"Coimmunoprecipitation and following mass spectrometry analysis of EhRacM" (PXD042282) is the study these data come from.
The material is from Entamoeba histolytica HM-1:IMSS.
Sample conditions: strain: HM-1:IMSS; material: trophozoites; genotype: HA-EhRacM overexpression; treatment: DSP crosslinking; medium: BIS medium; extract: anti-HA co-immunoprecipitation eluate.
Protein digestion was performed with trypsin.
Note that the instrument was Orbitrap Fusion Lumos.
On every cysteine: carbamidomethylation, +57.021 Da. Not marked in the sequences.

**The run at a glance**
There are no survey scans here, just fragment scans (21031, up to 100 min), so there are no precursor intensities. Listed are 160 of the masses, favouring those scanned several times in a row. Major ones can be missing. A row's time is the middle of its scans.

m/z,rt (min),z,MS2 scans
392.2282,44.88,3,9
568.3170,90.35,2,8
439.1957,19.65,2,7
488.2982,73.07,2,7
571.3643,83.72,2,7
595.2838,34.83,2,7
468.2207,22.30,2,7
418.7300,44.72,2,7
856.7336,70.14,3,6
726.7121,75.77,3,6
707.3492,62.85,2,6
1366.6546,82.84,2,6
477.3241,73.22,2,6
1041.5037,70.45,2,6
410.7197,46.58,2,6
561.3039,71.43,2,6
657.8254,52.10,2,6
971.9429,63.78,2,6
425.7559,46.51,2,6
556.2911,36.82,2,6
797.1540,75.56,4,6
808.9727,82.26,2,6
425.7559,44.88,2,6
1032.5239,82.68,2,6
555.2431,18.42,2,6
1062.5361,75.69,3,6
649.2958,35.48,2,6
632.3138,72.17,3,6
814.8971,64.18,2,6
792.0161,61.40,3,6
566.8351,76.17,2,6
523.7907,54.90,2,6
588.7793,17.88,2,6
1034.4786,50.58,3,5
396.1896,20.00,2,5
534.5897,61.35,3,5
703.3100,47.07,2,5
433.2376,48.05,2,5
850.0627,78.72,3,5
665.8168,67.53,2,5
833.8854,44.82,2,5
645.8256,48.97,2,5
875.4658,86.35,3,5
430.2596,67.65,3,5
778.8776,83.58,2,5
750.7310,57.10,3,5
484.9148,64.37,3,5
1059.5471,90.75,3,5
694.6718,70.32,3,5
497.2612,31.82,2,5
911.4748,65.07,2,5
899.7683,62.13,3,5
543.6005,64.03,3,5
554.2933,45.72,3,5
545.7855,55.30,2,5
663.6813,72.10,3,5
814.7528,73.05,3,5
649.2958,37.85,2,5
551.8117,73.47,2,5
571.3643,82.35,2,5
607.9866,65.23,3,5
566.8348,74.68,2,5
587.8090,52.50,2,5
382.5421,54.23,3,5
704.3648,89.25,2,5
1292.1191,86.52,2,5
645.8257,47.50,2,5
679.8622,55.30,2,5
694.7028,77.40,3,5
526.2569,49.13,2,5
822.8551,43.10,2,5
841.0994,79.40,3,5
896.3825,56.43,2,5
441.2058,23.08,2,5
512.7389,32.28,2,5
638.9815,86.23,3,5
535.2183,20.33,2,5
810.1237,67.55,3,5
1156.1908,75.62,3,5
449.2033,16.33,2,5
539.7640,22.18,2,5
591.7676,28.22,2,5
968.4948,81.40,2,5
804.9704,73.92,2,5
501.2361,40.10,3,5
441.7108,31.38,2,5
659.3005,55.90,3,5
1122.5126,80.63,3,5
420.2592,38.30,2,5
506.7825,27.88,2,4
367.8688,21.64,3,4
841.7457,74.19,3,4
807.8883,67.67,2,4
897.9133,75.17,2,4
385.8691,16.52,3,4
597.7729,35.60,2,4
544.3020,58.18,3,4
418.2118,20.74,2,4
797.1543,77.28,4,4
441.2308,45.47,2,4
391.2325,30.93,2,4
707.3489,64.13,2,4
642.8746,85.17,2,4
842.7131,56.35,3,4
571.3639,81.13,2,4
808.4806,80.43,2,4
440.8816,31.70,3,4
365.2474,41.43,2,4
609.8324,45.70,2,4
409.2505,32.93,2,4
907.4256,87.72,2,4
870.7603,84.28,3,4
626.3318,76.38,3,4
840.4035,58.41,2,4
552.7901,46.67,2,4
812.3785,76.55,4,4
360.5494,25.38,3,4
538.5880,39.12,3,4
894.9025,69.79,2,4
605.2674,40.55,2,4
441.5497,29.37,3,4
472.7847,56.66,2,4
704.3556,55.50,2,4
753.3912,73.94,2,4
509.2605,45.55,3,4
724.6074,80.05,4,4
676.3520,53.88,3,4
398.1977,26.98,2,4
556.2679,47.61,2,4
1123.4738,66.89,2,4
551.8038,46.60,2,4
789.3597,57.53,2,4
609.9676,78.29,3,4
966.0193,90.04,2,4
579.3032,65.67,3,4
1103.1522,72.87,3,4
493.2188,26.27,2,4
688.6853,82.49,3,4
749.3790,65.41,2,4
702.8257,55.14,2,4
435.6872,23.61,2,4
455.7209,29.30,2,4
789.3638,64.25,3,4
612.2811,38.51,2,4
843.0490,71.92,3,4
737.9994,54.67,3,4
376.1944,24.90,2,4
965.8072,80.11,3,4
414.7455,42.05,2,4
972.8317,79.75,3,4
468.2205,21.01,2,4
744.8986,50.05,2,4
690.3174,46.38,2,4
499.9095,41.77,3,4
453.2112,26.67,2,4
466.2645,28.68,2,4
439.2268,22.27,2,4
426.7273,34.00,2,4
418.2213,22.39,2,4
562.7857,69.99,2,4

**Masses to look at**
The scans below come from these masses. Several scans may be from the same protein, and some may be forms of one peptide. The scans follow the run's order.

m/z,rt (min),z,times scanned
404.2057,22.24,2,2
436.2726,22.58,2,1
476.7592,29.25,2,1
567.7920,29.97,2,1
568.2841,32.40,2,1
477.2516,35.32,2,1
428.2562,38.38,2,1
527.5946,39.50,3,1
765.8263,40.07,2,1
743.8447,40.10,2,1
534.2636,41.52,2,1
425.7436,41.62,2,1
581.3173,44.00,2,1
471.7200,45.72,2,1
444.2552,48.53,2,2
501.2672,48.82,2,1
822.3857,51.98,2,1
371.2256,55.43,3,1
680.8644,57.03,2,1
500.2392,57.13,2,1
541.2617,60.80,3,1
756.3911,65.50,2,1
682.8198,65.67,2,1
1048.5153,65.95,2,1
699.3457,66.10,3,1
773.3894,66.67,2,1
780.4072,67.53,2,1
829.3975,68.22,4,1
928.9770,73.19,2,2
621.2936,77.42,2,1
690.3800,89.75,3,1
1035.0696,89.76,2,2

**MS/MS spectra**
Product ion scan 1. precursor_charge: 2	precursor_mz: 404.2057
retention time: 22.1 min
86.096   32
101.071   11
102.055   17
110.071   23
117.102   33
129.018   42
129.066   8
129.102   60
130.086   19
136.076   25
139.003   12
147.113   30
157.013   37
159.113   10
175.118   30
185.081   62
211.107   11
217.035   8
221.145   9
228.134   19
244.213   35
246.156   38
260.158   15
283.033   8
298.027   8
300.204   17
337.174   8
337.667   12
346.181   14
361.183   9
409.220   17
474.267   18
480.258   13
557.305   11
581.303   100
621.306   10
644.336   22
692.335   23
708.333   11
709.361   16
Likeliest peptide: VSM[Oxidation]IDAR
P(correct): 0.99
Annotated peaks: y1 (175.118) | y2 (246.156) | y3 (361.183) | y4 (474.267) | y5 (621.306) | y6 (708.333) | y5-CH4SO (557.305) | y6-CH4SO (644.336) | a2 (159.113) | immonium L/I (86.096)

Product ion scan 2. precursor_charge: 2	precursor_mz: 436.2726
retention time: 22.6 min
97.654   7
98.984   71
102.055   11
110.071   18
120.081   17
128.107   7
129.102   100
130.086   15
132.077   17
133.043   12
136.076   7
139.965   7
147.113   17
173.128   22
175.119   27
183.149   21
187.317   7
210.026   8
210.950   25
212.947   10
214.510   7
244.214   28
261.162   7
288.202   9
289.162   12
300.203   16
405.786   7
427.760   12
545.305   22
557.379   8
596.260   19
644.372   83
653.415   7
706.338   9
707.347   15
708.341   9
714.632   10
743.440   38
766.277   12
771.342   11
Likeliest peptide: KVVQELR
P(correct): 0.99
Annotated peaks: y1 (175.119) | y2 (288.202) | y4 (545.305) | y5 (644.372) | y6 (743.440) | precursor-NH3(2+) (427.760) | immonium E (102.055)

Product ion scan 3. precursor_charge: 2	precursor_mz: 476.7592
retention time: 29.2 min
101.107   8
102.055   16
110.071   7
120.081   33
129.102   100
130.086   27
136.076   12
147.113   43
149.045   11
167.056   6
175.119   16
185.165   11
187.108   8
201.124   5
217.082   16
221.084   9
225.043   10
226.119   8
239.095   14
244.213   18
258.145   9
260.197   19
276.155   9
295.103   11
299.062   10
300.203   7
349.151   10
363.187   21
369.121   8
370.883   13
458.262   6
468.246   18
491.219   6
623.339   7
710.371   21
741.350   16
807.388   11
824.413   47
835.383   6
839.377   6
Likeliest peptide: KNSFLSEK
P(correct): 0.99
Annotated peaks: y1 (147.113) | y2 (276.155) | y3 (363.187) | y5 (623.339) | y6 (710.371) | y7 (824.413) | y1-H2O (129.102) | y1-NH3 (130.086) | y2-H2O (258.145) | y4-H2O (458.262) | y7-NH3 (807.388) | b2-NH3 (226.119) | a1 (101.107) | precursor-NH3(2+) (468.246) | internal-LS (201.124) | internal-SE (217.082) | internal-NSF (349.151) | immonium E (102.055) | immonium F (120.081)

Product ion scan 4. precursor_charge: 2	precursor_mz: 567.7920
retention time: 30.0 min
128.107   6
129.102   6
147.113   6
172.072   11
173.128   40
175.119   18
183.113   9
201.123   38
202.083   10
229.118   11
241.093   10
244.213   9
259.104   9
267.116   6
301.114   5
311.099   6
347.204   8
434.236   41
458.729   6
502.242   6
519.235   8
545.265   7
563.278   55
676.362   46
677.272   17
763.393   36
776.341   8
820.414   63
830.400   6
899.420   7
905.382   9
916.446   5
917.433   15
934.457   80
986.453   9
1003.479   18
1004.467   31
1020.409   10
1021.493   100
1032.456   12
Likeliest peptide: ISNGSLESTAR
P(correct): 0.99
Annotated peaks: y1 (175.119) | y3 (347.204) | y4 (434.236) | y5 (563.278) | y6 (676.362) | y7 (763.393) | y8 (820.414) | y9 (934.457) | y10 (1021.493) | b2 (201.123) | y5-H2O (545.265) | y9-H2O (916.446) | y9-NH3 (917.433) | y9-H2O(2+) (458.729) | y10-H2O (1003.479) | y10-NH3 (1004.467) | y10-H2O(2+) (502.242) | b2-H2O (183.113) | a2 (173.128) | internal-NG (172.072) | internal-SN (202.083) | internal-SNG-H2O (241.093) | internal-SNG (259.104)
Likely also present: LDEVEDEER (2+), giving b2 (229.118) | y5 (677.272) | y6 (776.341) | y7 (905.382) | y8 (1020.409)

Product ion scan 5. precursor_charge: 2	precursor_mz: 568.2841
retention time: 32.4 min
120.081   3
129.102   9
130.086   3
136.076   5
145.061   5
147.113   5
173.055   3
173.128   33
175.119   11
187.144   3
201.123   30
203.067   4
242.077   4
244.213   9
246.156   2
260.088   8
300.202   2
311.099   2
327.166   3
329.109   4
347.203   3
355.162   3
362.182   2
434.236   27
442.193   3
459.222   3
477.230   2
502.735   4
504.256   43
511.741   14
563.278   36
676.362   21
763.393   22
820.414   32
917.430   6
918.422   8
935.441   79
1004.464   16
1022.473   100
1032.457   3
Against scan 4, this peptide measures about 0.98 Da heavier. Recurring here: scan 4's b2, y1, y3, y4, y5, y6, y7 and y8. Moved by the same mass: that scan's y9 to 935.441, y10 to 1022.473.
Likeliest peptide: ISN[Deamidated]GSLESTAR
P(correct): 0.99
Annotated peaks: y1 (175.119) | y2 (246.156) | y3 (347.203) | y4 (434.236) | y5 (563.278) | y6 (676.362) | y7 (763.393) | y8 (820.414) | y9 (935.441) | y10 (1022.473) | y10(2+) (511.741) | b2 (201.123) | y9-H2O (917.430) | y9-NH3 (918.422) | y9-H2O(2+) (459.222) | y10-H2O (1004.464) | y10-H2O(2+) (502.735) | b4-H2O (355.162) | b5-H2O (442.193) | a2 (173.128) | internal-GS (145.061) | internal-N[Deamidated]G (173.055) | internal-SN[Deamidated] (203.067) | internal-SN[Deamidated]G-H2O (242.077) | internal-SN[Deamidated]G (260.088)

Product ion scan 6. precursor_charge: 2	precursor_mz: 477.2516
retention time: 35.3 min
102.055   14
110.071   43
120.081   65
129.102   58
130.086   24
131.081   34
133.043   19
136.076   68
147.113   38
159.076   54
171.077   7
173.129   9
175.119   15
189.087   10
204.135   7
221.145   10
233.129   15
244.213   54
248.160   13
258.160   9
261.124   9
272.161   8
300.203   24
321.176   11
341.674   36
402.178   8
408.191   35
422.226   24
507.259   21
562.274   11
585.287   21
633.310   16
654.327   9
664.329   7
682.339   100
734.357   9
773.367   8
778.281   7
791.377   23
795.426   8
Likeliest peptide: SALPYTSSK
P(correct): 0.99
Annotated peaks: y1 (147.113) | y3 (321.176) | y4 (422.226) | y5 (585.287) | y6 (682.339) | y6(2+) (341.674) | y7 (795.426) | b2 (159.076) | b3 (272.161) | y1-H2O (129.102) | y1-NH3 (130.086) | y6-H2O (664.329) | a2 (131.081) | internal-TS-H2O (171.077) | internal-TS (189.087) | internal-PY-CO (233.129) | internal-PY (261.124) | immonium Y (136.076)
Likely also present: TYHSECFVCTK (3+), giving y2 (248.160) | b3 (402.178) | y3 (408.191) | y4 (507.259) | y5 (654.327) | b6 (778.281)

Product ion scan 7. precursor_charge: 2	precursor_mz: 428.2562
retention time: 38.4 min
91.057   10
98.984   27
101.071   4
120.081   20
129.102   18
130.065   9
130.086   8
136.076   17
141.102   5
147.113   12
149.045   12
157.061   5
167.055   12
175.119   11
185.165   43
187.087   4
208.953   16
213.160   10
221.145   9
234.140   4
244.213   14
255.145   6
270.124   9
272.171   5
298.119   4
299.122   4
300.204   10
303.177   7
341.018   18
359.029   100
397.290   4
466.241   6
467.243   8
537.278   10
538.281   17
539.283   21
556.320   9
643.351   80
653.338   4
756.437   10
Likeliest peptide: VLSGLNPR
P(correct): 0.99
Annotated peaks: y1 (175.119) | y2 (272.171) | y5 (556.320) | y6 (643.351) | y7 (756.437) | b2 (213.160) | y2-NH3 (255.145) | a2 (185.165)

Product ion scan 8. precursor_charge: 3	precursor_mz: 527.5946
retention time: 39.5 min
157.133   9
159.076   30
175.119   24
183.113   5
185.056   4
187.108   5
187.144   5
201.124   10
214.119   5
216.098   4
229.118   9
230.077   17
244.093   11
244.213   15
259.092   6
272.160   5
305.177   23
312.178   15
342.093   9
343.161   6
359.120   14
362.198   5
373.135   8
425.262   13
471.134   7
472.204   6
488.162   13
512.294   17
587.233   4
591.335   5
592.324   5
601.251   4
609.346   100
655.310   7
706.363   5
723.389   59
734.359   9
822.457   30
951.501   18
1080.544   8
Likeliest peptide: SAIDNEEVNPSLHR
P(correct): 0.99
Annotated peaks: y1 (175.119) | y2 (312.178) | y3 (425.262) | y4 (512.294) | y5 (609.346) | y5(2+) (305.177) | y6 (723.389) | y6(2+) (362.198) | y7 (822.457) | y8 (951.501) | y9 (1080.544) | y11(2+) (655.310) | b2 (159.076) | b3 (272.160) | y5-H2O (591.335) | y5-NH3 (592.324) | y6-NH3 (706.363) | internal-SL-H2O (183.113) | internal-SL (201.124) | internal-VN (214.119) | internal-NE-CO (216.098) | internal-ID (229.118) | internal-DN (230.077) | internal-NE (244.093) | internal-EE (259.092) | internal-IDN (343.161) | internal-DNE (359.120) | internal-NEE (373.135) | internal-IDNE (472.204) | internal-DNEE (488.162)

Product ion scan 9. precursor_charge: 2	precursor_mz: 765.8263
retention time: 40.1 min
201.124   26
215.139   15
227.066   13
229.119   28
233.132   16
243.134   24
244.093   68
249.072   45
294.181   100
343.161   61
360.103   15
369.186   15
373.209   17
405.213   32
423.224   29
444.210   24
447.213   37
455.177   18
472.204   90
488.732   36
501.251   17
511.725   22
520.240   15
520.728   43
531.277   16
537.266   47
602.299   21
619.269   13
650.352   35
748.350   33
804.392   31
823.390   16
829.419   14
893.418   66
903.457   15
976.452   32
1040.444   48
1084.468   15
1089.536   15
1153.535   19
Likeliest peptide: KAGPM[Oxidation]TYQM[Oxidation]LEDD
P(correct): 0.99
Annotated peaks: y2 (249.072) | b5 (501.251) | b6 (602.299) | b8 (893.418) | b8(2+) (447.213) | b9 (1040.444) | b9(2+) (520.728) | b10 (1153.535) | y3-H2O (360.103) | b8-CH4SO (829.419) | b9-CH4SO (976.452) | b9-H2O(2+) (511.725) | b10-CH4SO (1089.536)

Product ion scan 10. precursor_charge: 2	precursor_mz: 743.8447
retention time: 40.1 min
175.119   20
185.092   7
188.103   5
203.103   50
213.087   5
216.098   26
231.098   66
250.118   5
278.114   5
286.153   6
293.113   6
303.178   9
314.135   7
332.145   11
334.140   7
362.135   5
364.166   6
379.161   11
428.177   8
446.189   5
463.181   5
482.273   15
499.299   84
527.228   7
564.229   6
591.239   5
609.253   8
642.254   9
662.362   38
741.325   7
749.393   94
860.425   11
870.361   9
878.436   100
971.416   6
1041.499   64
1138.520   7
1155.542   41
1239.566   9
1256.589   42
Likeliest peptide: TETNYESYPVQR
P(correct): 0.99
Annotated peaks: y1 (175.119) | y2 (303.178) | y4 (499.299) | y5 (662.362) | y6 (749.393) | y7 (878.436) | y8 (1041.499) | y9 (1155.542) | y10 (1256.589) | b2 (231.098) | b3 (332.145) | b4 (446.189) | b5 (609.253) | y2-NH3 (286.153) | y4-NH3 (482.273) | y7-H2O (860.425) | y9-NH3 (1138.520) | y10-NH3 (1239.566) | b2-H2O (213.087) | b3-H2O (314.135) | b4-H2O (428.177) | b5-H2O (591.239) | a2 (203.103) | internal-TN-CO (188.103) | internal-TN (216.098) | internal-NY-CO (250.118) | internal-NY (278.114) | internal-YE (293.113) | internal-TNY (379.161)

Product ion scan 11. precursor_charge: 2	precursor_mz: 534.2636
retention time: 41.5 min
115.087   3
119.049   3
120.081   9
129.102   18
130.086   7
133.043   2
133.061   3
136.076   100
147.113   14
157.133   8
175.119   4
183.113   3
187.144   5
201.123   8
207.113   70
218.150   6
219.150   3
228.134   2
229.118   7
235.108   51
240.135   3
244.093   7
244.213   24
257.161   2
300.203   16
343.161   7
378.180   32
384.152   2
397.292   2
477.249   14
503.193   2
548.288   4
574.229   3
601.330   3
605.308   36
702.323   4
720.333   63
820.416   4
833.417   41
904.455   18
Likeliest peptide: YAIDGAVCAK
P(correct): 0.99
Annotated peaks: y1 (147.113) | y2 (218.150) | y3 (378.180) | y4 (477.249) | y5 (548.288) | y6 (605.308) | y7 (720.333) | y8 (833.417) | y9 (904.455) | b2 (235.108) | y1-H2O (129.102) | y1-NH3 (130.086) | y2-NH3 (201.123) | y7-H2O (702.323) | a2 (207.113) | internal-GAV (228.134) | internal-ID (229.118) | internal-DGA (244.093) | internal-DGAV (343.161) | immonium C(cam) (133.043) | immonium Y (136.076)

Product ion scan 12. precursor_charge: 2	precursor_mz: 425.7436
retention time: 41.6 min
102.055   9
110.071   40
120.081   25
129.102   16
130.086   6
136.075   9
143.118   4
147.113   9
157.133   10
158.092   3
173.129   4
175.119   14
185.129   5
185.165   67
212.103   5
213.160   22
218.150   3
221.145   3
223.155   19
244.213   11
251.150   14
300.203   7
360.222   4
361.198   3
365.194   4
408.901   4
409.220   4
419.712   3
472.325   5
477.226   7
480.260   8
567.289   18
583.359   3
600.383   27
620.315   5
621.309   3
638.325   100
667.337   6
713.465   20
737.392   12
Likeliest peptide: LVASAFSR
P(correct): 0.99
Annotated peaks: y1 (175.119) | y3 (409.220) | y4 (480.260) | y5 (567.289) | y6 (638.325) | y7 (737.392) | b2 (213.160) | y1-NH3 (158.092) | y6-H2O (620.315) | a2 (185.165) | immonium F (120.081)

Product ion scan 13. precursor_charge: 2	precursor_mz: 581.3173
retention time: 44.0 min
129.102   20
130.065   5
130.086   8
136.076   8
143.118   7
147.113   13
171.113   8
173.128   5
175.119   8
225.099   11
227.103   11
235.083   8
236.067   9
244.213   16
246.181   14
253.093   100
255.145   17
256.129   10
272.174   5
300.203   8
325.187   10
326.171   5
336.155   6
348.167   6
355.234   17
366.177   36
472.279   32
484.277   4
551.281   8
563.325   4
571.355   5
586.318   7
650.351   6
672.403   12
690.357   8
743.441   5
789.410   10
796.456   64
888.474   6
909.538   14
Likeliest peptide: DHLPINPEVK
P(correct): 0.99
Annotated peaks: y1 (147.113) | y2 (246.181) | y4 (472.279) | y5 (586.318) | y7 (796.456) | y8 (909.538) | b2 (253.093) | b3 (366.177) | b6 (690.357) | y1-H2O (129.102) | y1-NH3 (130.086) | b2-H2O (235.083) | b3-H2O (348.167) | a2 (225.099) | internal-PE (227.103) | internal-PIN (325.187) | internal-PEV (326.171) | internal-PINPE (551.281) | internal-PINPEV (650.351)

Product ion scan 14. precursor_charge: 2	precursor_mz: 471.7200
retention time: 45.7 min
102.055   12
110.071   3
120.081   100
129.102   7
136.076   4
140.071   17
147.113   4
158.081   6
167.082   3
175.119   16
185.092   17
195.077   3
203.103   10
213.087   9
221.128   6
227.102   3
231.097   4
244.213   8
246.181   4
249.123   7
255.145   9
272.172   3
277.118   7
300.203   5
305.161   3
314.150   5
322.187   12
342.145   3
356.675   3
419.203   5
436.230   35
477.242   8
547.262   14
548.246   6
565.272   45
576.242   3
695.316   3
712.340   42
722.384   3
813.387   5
Likeliest peptide: ETFENFR
P(correct): 0.99
Annotated peaks: y1 (175.119) | y2 (322.187) | y3 (436.230) | y4 (565.272) | y5 (712.340) | y5(2+) (356.675) | y6 (813.387) | b2 (231.097) | y2-NH3 (305.161) | y3-NH3 (419.203) | y4-H2O (547.262) | y4-NH3 (548.246) | y5-NH3 (695.316) | b2-H2O (213.087) | a1 (102.055) | a2 (203.103) | internal-TF-CO (221.128) | internal-TF (249.123) | internal-FE (277.118) | immonium F (120.081)

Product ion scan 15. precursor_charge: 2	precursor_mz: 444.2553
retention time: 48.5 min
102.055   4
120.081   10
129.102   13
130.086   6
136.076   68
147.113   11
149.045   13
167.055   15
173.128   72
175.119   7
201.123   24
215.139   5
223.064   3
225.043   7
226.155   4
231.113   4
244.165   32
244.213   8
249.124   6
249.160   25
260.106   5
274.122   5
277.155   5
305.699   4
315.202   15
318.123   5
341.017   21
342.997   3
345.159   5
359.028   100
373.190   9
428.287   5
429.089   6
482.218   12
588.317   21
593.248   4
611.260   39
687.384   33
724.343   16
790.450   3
Likeliest peptide: SLVCLAPK
P(correct): 0.99
Annotated peaks: y1 (147.113) | y2 (244.165) | y3 (315.202) | y4 (428.287) | y5 (588.317) | y6 (687.384) | b2 (201.123) | y1-H2O (129.102) | y1-NH3 (130.086) | y2-H2O (226.155) | a2 (173.128) | internal-CLA (345.159) | internal-LVC (373.190)

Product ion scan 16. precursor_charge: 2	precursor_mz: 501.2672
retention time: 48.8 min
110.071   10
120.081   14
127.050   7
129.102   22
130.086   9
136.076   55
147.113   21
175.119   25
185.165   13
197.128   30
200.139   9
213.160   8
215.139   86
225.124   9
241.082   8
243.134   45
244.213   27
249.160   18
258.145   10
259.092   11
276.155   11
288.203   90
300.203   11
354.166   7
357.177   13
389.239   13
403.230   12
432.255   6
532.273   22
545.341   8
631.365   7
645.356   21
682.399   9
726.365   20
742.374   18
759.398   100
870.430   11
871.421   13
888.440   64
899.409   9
Likeliest peptide: IENLEDIR
P(correct): 0.99
Annotated peaks: y1 (175.119) | y2 (288.203) | y3 (403.230) | y4 (532.273) | y5 (645.356) | y6 (759.398) | y7 (888.440) | b2 (243.134) | b3 (357.177) | y6-NH3 (742.374) | y7-H2O (870.430) | y7-NH3 (871.421) | b2-H2O (225.124) | a2 (215.139)

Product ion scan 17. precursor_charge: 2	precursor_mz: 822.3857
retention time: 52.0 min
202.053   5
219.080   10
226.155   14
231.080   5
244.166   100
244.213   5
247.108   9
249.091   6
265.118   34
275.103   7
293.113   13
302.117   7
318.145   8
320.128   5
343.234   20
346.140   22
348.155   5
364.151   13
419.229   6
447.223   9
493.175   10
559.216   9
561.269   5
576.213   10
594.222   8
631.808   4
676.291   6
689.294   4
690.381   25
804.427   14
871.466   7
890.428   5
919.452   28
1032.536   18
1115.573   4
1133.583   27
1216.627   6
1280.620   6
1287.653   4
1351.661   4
Likeliest peptide: EYAM[Oxidation]TLDNPSYVPK
P(correct): 0.99
Annotated peaks: y2 (244.166) | y3 (343.234) | y6 (690.381) | y7 (804.427) | y8 (919.452) | y9 (1032.536) | y10 (1133.583) | y11 (1280.620) | y12 (1351.661) | b2 (293.113) | b3 (364.151) | y2-H2O (226.155) | y10-H2O (1115.573) | y11-CH4SO (1216.627) | y11-H2O(2+) (631.808) | y12-CH4SO (1287.653) | b2-H2O (275.103) | b3-H2O (346.140) | b4-H2O (493.175) | b5-H2O (594.222) | a2 (265.118) | internal-AM[Oxidation] (219.080) | internal-M[Oxidation]T-H2O (231.080) | internal-M[Oxidation]T (249.091) | internal-AM[Oxidation]T-H2O (302.117) | internal-AM[Oxidation]T (320.128) | internal-PSY (348.155) | internal-PSYV (447.223)

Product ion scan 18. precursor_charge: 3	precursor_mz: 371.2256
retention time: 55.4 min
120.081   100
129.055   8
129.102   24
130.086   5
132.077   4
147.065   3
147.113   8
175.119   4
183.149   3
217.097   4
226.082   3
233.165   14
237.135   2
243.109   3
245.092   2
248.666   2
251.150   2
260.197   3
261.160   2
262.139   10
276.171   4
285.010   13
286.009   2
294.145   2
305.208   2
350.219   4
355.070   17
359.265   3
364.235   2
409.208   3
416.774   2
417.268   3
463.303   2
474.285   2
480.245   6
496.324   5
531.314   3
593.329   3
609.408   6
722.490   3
Likeliest peptide: FNQILHVLK
P(correct): 0.99
Annotated peaks: y1 (147.113) | y2 (260.197) | y3 (359.265) | y4 (496.324) | y4(2+) (248.666) | y5 (609.408) | y5(2+) (305.208) | y6 (722.490) | y1-H2O (129.102) | y1-NH3 (130.086) | y7-NH3(2+) (417.268) | b2-NH3 (245.092) | internal-HV (237.135) | internal-NQ (243.109) | internal-LH (251.150) | internal-LHV (350.219) | internal-ILH (364.235) | internal-ILHV (463.303) | immonium F (120.081)

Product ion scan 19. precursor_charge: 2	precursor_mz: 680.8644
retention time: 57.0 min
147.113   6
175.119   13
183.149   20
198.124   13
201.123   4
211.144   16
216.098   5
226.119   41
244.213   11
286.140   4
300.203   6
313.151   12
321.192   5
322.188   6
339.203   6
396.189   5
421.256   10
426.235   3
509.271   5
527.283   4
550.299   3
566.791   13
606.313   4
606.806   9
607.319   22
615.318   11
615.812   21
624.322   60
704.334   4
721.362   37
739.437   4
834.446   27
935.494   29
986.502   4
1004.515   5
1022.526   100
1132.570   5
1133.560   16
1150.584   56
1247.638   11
Likeliest peptide: LPQSTLNGEVFR
P(correct): 0.99
Annotated peaks: y1 (175.119) | y2 (322.188) | y3 (421.256) | y4 (550.299) | y5 (607.319) | y6 (721.362) | y7 (834.446) | y8 (935.494) | y9 (1022.526) | y10 (1150.584) | y11 (1247.638) | y11(2+) (624.322) | b2 (211.144) | b3 (339.203) | b4 (426.235) | b5 (527.283) | y6-NH3 (704.334) | y9-H2O (1004.515) | y10-H2O (1132.570) | y10-NH3 (1133.560) | y10-H2O(2+) (566.791) | y11-H2O(2+) (615.318) | y11-NH3(2+) (615.812) | b3-H2O (321.192) | b5-H2O (509.271) | a2 (183.149) | internal-PQ-CO (198.124) | internal-QS (216.098) | internal-PQ (226.119) | internal-GEV (286.140) | internal-PQS (313.151)

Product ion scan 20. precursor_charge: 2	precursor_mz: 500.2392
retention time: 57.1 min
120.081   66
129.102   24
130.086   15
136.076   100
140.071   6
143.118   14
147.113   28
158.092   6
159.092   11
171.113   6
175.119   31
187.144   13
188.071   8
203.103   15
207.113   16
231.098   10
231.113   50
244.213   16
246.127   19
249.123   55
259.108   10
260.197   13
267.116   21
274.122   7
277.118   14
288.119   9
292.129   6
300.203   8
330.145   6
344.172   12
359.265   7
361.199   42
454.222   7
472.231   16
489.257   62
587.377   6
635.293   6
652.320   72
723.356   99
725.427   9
Likeliest peptide: EFAYQWR
P(correct): 0.99
Annotated peaks: y1 (175.119) | y2 (361.199) | y3 (489.257) | y4 (652.320) | y5 (723.356) | b2 (277.118) | y1-NH3 (158.092) | y2-NH3 (344.172) | y3-NH3 (472.231) | y4-NH3 (635.293) | b2-H2O (259.108) | b3-H2O (330.145) | a2 (249.123) | internal-YQ (292.129) | immonium F (120.081) | immonium Y (136.076) | immonium W (159.092)

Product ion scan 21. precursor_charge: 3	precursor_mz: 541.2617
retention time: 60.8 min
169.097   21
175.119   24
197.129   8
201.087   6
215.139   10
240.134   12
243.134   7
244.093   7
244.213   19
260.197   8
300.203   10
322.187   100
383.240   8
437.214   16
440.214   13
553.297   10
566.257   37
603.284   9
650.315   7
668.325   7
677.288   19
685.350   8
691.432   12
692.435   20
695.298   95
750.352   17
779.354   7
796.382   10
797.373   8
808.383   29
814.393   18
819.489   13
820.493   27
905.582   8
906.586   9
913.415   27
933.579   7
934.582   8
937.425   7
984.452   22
Likeliest peptide: EKAELNELEEDFR
P(correct): 0.99
Annotated peaks: y1 (175.119) | y2 (322.187) | y3 (437.214) | y4 (566.257) | y5 (695.298) | y6 (808.383) | y7 (937.425) | b6 (685.350) | b7 (814.393) | y5-H2O (677.288) | b2-H2O (240.134) | b4-H2O (440.214) | b5-H2O (553.297) | b6-NH3 (668.325) | b7-H2O (796.382) | b7-NH3 (797.373) | internal-AE (201.087) | internal-EL-CO (215.139) | internal-EL (243.134) | internal-NE (244.093)

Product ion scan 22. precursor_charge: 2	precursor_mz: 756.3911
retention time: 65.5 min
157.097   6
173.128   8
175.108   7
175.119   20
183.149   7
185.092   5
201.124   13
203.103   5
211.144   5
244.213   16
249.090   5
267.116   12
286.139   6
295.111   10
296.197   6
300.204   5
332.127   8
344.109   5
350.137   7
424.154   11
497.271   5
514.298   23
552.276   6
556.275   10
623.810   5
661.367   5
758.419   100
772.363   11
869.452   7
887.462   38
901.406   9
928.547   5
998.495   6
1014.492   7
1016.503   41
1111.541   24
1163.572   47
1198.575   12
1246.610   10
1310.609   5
Likeliest peptide: LSISPLEGYYQGGK
P(correct): 0.99
Annotated peaks: y5 (552.276) | y7 (772.363) | y8 (901.406) | y9 (1014.492) | y10 (1111.541) | y10(2+) (556.275) | y11 (1198.575) | b2 (201.124) | b3-H2O (296.197) | a2 (173.128)
Likely also present: TTM[Oxidation]FEEPFPIER (2+), giving y1 (175.119) | b2 (203.103) | b3 (350.137) | y4 (514.298) | y5 (661.367) | y6 (758.419) | y7 (887.462) | y8 (1016.503) | y9 (1163.572) | y10 (1310.609)

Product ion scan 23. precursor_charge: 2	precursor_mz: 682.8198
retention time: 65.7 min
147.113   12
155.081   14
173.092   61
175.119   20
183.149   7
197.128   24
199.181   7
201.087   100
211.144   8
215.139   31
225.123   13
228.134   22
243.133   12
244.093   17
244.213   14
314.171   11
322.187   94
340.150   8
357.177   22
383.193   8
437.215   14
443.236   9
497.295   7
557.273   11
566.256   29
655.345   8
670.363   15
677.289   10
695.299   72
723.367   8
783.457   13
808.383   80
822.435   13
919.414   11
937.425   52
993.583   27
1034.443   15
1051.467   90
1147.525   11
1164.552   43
Compared with scan 21, this peptide measures about 257.14 Da lighter. The peaks in common include that scan's y1, y2, y3, y4, y5, y6 and y7.
Likeliest peptide: AELNELEEDFR
P(correct): 0.99
Annotated peaks: y1 (175.119) | y2 (322.187) | y3 (437.215) | y4 (566.256) | y5 (695.299) | y6 (808.383) | y7 (937.425) | y8 (1051.467) | y9 (1164.552) | b2 (201.087) | b3 (314.171) | y5-H2O (677.289) | y7-H2O (919.414) | y8-NH3 (1034.443) | y9-NH3 (1147.525) | a2 (173.092) | internal-EL-CO (215.139) | internal-EL-H2O (225.123) | internal-LN (228.134) | internal-EL (243.133) | internal-NE (244.093) | internal-ELN (357.177)

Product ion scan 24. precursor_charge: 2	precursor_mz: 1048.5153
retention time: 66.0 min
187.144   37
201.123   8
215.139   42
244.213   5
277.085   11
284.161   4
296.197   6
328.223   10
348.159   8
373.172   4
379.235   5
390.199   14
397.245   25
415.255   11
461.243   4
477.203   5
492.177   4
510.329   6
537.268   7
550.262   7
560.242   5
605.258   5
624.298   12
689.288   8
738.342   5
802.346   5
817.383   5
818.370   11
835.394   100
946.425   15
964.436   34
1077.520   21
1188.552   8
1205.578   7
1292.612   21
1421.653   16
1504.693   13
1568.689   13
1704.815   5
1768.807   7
Likeliest peptide: TILSIM[Oxidation]ESQIEPNSFNEK
P(correct): 0.99
Annotated peaks: y3 (390.199) | y4 (537.268) | y5 (624.298) | y6 (738.342) | y7 (835.394) | y8 (964.436) | y9 (1077.520) | y10 (1205.578) | y11 (1292.612) | y12 (1421.653) | y13 (1568.689) | y15 (1768.807) | b2 (215.139) | b3 (328.223) | b4 (415.255) | y3-NH3 (373.172) | y7-H2O (817.383) | y7-NH3 (818.370) | y8-H2O (946.425) | y10-NH3 (1188.552) | y13-CH4SO (1504.693) | y15-CH4SO (1704.815) | b4-H2O (397.245) | b5-H2O (510.329) | a2 (187.144) | internal-LS (201.123) | internal-M[Oxidation]E (277.085) | internal-SIM[Oxidation] (348.159) | internal-LSIM[Oxidation] (461.243) | internal-SIM[Oxidation]E (477.203) | internal-M[Oxidation]ESQ (492.177) | internal-PNSFN (560.242) | internal-PNSFNE (689.288)

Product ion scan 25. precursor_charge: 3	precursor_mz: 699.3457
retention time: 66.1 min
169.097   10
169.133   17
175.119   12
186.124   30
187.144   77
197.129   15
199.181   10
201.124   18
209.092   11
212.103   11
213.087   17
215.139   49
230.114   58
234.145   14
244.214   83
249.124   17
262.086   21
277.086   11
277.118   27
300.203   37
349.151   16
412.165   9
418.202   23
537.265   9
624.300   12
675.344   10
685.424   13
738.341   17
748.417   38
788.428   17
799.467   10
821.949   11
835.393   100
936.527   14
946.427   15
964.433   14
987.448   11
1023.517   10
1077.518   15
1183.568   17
Same neutral mass as scan 24, in a different charge state and at about the same time. Recurring here: scan 24's b2, y4, y5, y6, y7, y8 and y9.
Likeliest peptide: TILSIM[Oxidation]ESQIEPNSFNEK
P(correct): 0.90
Annotated peaks: y4 (537.265) | y5 (624.300) | y6 (738.341) | y7 (835.393) | y7(2+) (418.202) | y8 (964.433) | y9 (1077.518) | b2 (215.139) | y8-H2O (946.427) | b2-H2O (197.129) | a2 (187.144) | internal-NSF (349.151)

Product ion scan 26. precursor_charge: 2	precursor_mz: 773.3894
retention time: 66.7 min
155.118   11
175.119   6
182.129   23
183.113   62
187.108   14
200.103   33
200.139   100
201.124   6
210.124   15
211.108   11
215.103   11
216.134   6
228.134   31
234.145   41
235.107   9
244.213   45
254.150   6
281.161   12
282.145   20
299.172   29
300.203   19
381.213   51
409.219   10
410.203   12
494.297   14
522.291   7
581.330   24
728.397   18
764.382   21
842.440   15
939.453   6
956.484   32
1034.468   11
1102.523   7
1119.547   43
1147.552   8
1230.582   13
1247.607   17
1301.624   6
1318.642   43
Likeliest peptide: QVAQYNNFSIFSK
P(correct): 0.99
Annotated peaks: y2 (234.145) | y3 (381.213) | y4 (494.297) | y5 (581.330) | y6 (728.397) | y7 (842.440) | y8 (956.484) | y9 (1119.547) | y10 (1247.607) | y11 (1318.642) | b2 (228.134) | b3 (299.172) | y2-H2O (216.134) | y8-NH3 (939.453) | y9-NH3 (1102.523) | y10-NH3 (1230.582) | y11-NH3 (1301.624) | b2-H2O (210.124) | b2-NH3 (211.108) | b3-H2O (281.161) | b3-NH3 (282.145) | b4-H2O (409.219) | b4-NH3 (410.203) | b9-H2O (1034.468) | b10-H2O (1147.552) | a2 (200.139) | precursor-H2O(2+) (764.382) | internal-SI-H2O (183.113) | internal-AQ (200.103) | internal-SI (201.124) | internal-FS (235.107)

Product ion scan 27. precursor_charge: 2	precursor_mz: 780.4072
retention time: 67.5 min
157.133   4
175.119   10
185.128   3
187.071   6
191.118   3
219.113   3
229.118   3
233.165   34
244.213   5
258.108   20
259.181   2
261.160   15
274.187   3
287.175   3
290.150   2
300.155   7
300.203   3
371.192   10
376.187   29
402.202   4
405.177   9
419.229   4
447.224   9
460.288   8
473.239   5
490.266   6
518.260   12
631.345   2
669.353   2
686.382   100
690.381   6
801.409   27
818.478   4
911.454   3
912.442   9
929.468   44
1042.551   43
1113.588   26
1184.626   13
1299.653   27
Likeliest peptide: FLDAALQDPESVVR
P(correct): 0.99
Annotated peaks: y1 (175.119) | y2 (274.187) | y4 (460.288) | y6 (686.382) | y7 (801.409) | y8 (929.468) | y9 (1042.551) | y10 (1113.588) | y11 (1184.626) | y12 (1299.653) | b2 (261.160) | b3 (376.187) | b4 (447.224) | b5 (518.260) | b6 (631.345) | y6-NH3 (669.353) | y8-H2O (911.454) | y8-NH3 (912.442) | a2 (233.165) | a4 (419.229) | a5 (490.266) | internal-AL-CO (157.133) | internal-AL (185.128) | internal-DA (187.071) | internal-LD (229.118) | internal-DAA (258.108) | internal-LDA (300.155) | internal-LDAA (371.192)

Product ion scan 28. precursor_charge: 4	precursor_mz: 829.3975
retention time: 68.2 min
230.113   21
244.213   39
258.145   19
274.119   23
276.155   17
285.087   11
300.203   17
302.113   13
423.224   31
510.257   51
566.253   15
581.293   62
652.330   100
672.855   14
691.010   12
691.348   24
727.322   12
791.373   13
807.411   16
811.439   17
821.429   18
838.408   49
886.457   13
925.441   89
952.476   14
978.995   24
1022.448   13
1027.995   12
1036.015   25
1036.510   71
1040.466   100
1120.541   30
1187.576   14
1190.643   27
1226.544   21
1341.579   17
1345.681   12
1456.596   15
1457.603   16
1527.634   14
Likeliest peptide: QPTQQNKPSQPKPTVQADDWDSWAASFEK
P(correct): 0.90
Annotated peaks: y2 (276.155) | y3 (423.224) | y4 (510.257) | y5 (581.293) | y6 (652.330) | y7 (838.408) | y8 (925.441) | y9 (1040.466) | y10 (1226.544) | y11 (1341.579) | y12 (1456.596) | y13 (1527.634) | y2-H2O (258.145) | y9-H2O (1022.448) | b5-NH3 (566.253) | b7-H2O (807.411) | b10-NH3 (1120.541) | b12-NH3 (1345.681) | b12-H2O(2+) (672.855) | b15-H2O(2+) (821.429) | b18-NH3(2+) (978.995) | b19-H2O(2+) (1036.015) | b19-NH3(2+) (1036.510) | internal-TQ (230.113) | internal-SW (274.119) | internal-DW (302.113) | y12 iso1 (1457.603)

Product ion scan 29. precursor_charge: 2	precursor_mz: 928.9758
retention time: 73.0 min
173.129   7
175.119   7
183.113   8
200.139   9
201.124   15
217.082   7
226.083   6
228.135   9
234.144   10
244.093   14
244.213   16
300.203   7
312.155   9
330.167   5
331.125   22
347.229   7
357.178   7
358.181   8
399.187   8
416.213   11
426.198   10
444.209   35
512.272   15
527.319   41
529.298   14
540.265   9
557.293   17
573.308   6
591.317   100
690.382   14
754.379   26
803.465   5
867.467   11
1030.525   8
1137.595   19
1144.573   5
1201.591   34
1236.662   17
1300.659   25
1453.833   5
Likeliest peptide: LSENIVGNYLYPM[Oxidation]LSK
P(correct): 0.99
Annotated peaks: y2 (234.144) | y3 (347.229) | y5 (591.317) | y6 (754.379) | y7 (867.467) | y8 (1030.525) | y9 (1144.573) | y10 (1201.591) | y11 (1300.659) | b2 (201.124) | b3 (330.167) | b4 (444.209) | b5 (557.293) | y5-CH4SO (527.319) | y5-H2O (573.308) | y6-CH4SO (690.382) | y7-CH4SO (803.465) | y10-CH4SO (1137.595) | y11-CH4SO (1236.662) | b2-H2O (183.113) | b3-H2O (312.155) | b4-H2O (426.198) | b5-NH3 (540.265) | a2 (173.129) | a4 (416.213) | a5 (529.298) | internal-NI-CO (200.139) | internal-SE (217.082) | internal-EN-H2O (226.083) | internal-NI (228.135) | internal-EN (244.093) | internal-SEN (331.125) | internal-ENI (357.178) | internal-PM[Oxidation]L (358.181)

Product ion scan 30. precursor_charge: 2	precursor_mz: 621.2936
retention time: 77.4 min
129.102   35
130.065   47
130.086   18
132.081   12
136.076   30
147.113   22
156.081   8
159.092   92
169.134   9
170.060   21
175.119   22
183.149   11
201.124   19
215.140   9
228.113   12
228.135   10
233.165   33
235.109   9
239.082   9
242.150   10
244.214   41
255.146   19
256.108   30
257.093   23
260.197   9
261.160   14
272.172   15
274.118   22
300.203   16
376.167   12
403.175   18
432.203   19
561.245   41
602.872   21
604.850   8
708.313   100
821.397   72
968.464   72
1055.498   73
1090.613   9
Likeliest peptide: WSFLFECPR
P(correct): 0.99
Annotated peaks: y1 (175.119) | y2 (272.172) | y3 (432.203) | y4 (561.245) | y5 (708.313) | y6 (821.397) | y7 (968.464) | y8 (1055.498) | b2 (274.118) | y2-NH3 (255.146) | b2-H2O (256.108) | b3-H2O (403.175) | internal-FL-CO (233.165) | internal-SF (235.109) | internal-FL (261.160) | immonium W (159.092)

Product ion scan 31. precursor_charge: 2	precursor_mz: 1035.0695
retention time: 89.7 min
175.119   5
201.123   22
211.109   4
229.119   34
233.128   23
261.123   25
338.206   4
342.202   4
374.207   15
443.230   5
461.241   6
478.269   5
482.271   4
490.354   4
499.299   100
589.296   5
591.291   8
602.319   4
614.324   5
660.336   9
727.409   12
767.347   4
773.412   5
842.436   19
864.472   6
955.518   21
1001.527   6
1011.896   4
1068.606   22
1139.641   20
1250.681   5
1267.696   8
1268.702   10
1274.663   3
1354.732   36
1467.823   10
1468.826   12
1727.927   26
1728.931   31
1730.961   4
Likeliest peptide: EVIPYLSQALLDLDPQVR
P(correct): 0.99
Annotated peaks: y1 (175.119) | y4 (499.299) | y5 (614.324) | y6 (727.409) | y7 (842.436) | y8 (955.518) | y9 (1068.606) | y10 (1139.641) | y11 (1267.696) | y12 (1354.732) | y13 (1467.823) | y15 (1727.927) | y15(2+) (864.472) | b2 (229.119) | b3 (342.202) | b5 (602.319) | b9 (1001.527) | y4-NH3 (482.271) | y11-NH3 (1250.681) | b2-H2O (211.109) | a2 (201.123) | internal-PY-CO (233.128) | internal-PY (261.123) | internal-IPY (374.207) | internal-PYLS (461.241) | internal-PYLSQ (589.296) | internal-PYLSQA (660.336) | y11 iso1 (1268.702) | y13 iso1 (1468.826) | y15 iso1 (1728.931)

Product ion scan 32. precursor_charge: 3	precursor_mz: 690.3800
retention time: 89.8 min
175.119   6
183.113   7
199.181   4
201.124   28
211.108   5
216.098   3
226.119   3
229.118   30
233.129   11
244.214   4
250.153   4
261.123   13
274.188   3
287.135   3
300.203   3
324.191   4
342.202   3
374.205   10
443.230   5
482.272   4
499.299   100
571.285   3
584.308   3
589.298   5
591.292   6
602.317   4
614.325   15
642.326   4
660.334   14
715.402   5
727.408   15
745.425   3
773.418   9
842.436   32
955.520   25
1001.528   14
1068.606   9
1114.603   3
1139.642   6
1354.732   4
Same neutral mass as scan 31, in a different charge state and at about the same time. Shared peaks include scan 31's y4, y5, y6, y7, y8, y9, y10 and y12.
Likeliest peptide: EVIPYLSQALLDLDPQVR
P(correct): 0.99
Annotated peaks: y1 (175.119) | y2 (274.188) | y4 (499.299) | y4(2+) (250.153) | y5 (614.325) | y6 (727.408) | y7 (842.436) | y8 (955.520) | y9 (1068.606) | y10 (1139.642) | y12 (1354.732) | b2 (229.118) | b3 (342.202) | b5 (602.317) | b6 (715.402) | b9 (1001.528) | b10 (1114.603) | y4-NH3 (482.272) | b2-H2O (211.108) | b3-H2O (324.191) | b5-H2O (584.308) | a2 (201.124) | internal-SQ (216.098) | internal-PQ (226.119) | internal-PY-CO (233.129) | internal-PY (261.123) | internal-SQA (287.135) | internal-IPY (374.205) | internal-PYLSQ (589.298) | internal-PYLSQA (660.334)

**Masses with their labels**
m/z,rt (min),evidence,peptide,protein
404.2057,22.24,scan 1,VSM[Oxidation]IDAR,Uncharacterized protein (C4LSZ4)
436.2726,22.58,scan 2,KVVQELR,Uncharacterized protein (C4LSZ4)
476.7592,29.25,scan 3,KNSFLSEK,Antigen (C4LYQ0)
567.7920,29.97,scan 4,ISNGSLESTAR,Antigen (C4LYQ0)
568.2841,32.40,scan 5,ISN[Deamidated]GSLESTAR,Antigen (C4LYQ0)
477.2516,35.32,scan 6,SALPYTSSK,Antigen (C4LYQ0)
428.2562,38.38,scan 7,VLSGLNPR,Uncharacterized protein (C4LSZ4)
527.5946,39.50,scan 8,SAIDNEEVNPSLHR,Antigen (C4LYQ0)
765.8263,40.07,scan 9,KAGPM[Oxidation]TYQM[Oxidation]LEDD,Antigen (C4LYQ0)
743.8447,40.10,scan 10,TETNYESYPVQR,Antigen (C4LYQ0)
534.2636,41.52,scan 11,YAIDGAVCAK,HEAT repeat domain containing protein (C4LWN6)
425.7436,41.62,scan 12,LVASAFSR,HEAT repeat domain containing protein (C4LWN6)
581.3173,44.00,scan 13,DHLPINPEVK,Antigen (C4LYQ0)
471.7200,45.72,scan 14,ETFENFR,Antigen (C4LYQ0)
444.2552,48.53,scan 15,SLVCLAPK,HEAT repeat domain containing protein (C4LWN6)
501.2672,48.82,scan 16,IENLEDIR,Uncharacterized protein (C4LSZ4)
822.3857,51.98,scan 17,EYAM[Oxidation]TLDNPSYVPK,HEAT repeat domain containing protein (C4LWN6)
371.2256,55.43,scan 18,FNQILHVLK,Antigen (C4LYQ0)
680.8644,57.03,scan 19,LPQSTLNGEVFR,HEAT repeat domain containing protein (C4LWN6)
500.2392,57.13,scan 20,EFAYQWR,Antigen (C4LYQ0)
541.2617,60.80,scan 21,EKAELNELEEDFR,Antigen (C4LYQ0)
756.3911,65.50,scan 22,LSISPLEGYYQGGK,NEDD8 carrier protein (C4M9L2)
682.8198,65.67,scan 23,AELNELEEDFR,Antigen (C4LYQ0)
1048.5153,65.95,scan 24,TILSIM[Oxidation]ESQIEPNSFNEK,Antigen (C4LYQ0)
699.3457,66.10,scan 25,TILSIM[Oxidation]ESQIEPNSFNEK,Antigen (C4LYQ0)
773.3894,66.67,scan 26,QVAQYNNFSIFSK,Antigen (C4LYQ0)
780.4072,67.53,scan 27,FLDAALQDPESVVR,HEAT repeat domain containing protein (C4LWN6)
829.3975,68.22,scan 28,QPTQQNKPSQPKPTVQADDWDSWAASFEK,HEAT repeat domain containing protein (C4LWN6)
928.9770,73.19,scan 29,LSENIVGNYLYPM[Oxidation]LSK,HEAT repeat domain containing protein (C4LWN6)
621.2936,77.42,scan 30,WSFLFECPR,NEDD8 carrier protein (C4M9L2)
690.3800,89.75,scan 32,EVIPYLSQALLDLDPQVR,HEAT repeat domain containing protein (C4LWN6)
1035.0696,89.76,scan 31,EVIPYLSQALLDLDPQVR,HEAT repeat domain containing protein (C4LWN6)

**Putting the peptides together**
- Scans 1, 2, 7 and 16: 4 peptides of Uncharacterized protein (EHI_148240, C4LSZ4). These scans cover residues 33-47, 75-81 and 101-108 of its 128 residues.
- Scans 3, 4, 5, 6, 8, 9, 10, 13, 14, 18, 20, 21, 23, 24, 25 and 26: 14 peptides of Antigen (EHI_004370, C4LYQ0). These scans cover residues 9-31, 86-113, 116-122, 136-156, 213-243, 250-258, 286-297 and 323-335 of its 335 residues.
- Scans 11, 12, 15, 17, 19, 27, 28, 29, 31 and 32: 9 peptides of HEAT repeat domain containing protein (EHI_069480, C4LWN6). These scans cover residues 384-399, 416-449, 471-478, 500-527, 543-556 and 621-649 of its 707 residues.
- Scans 22 and 30: 2 peptides of NEDD8 carrier protein (EHI_003010, C4M9L2). These scans cover residues 63-85 of its 185 residues.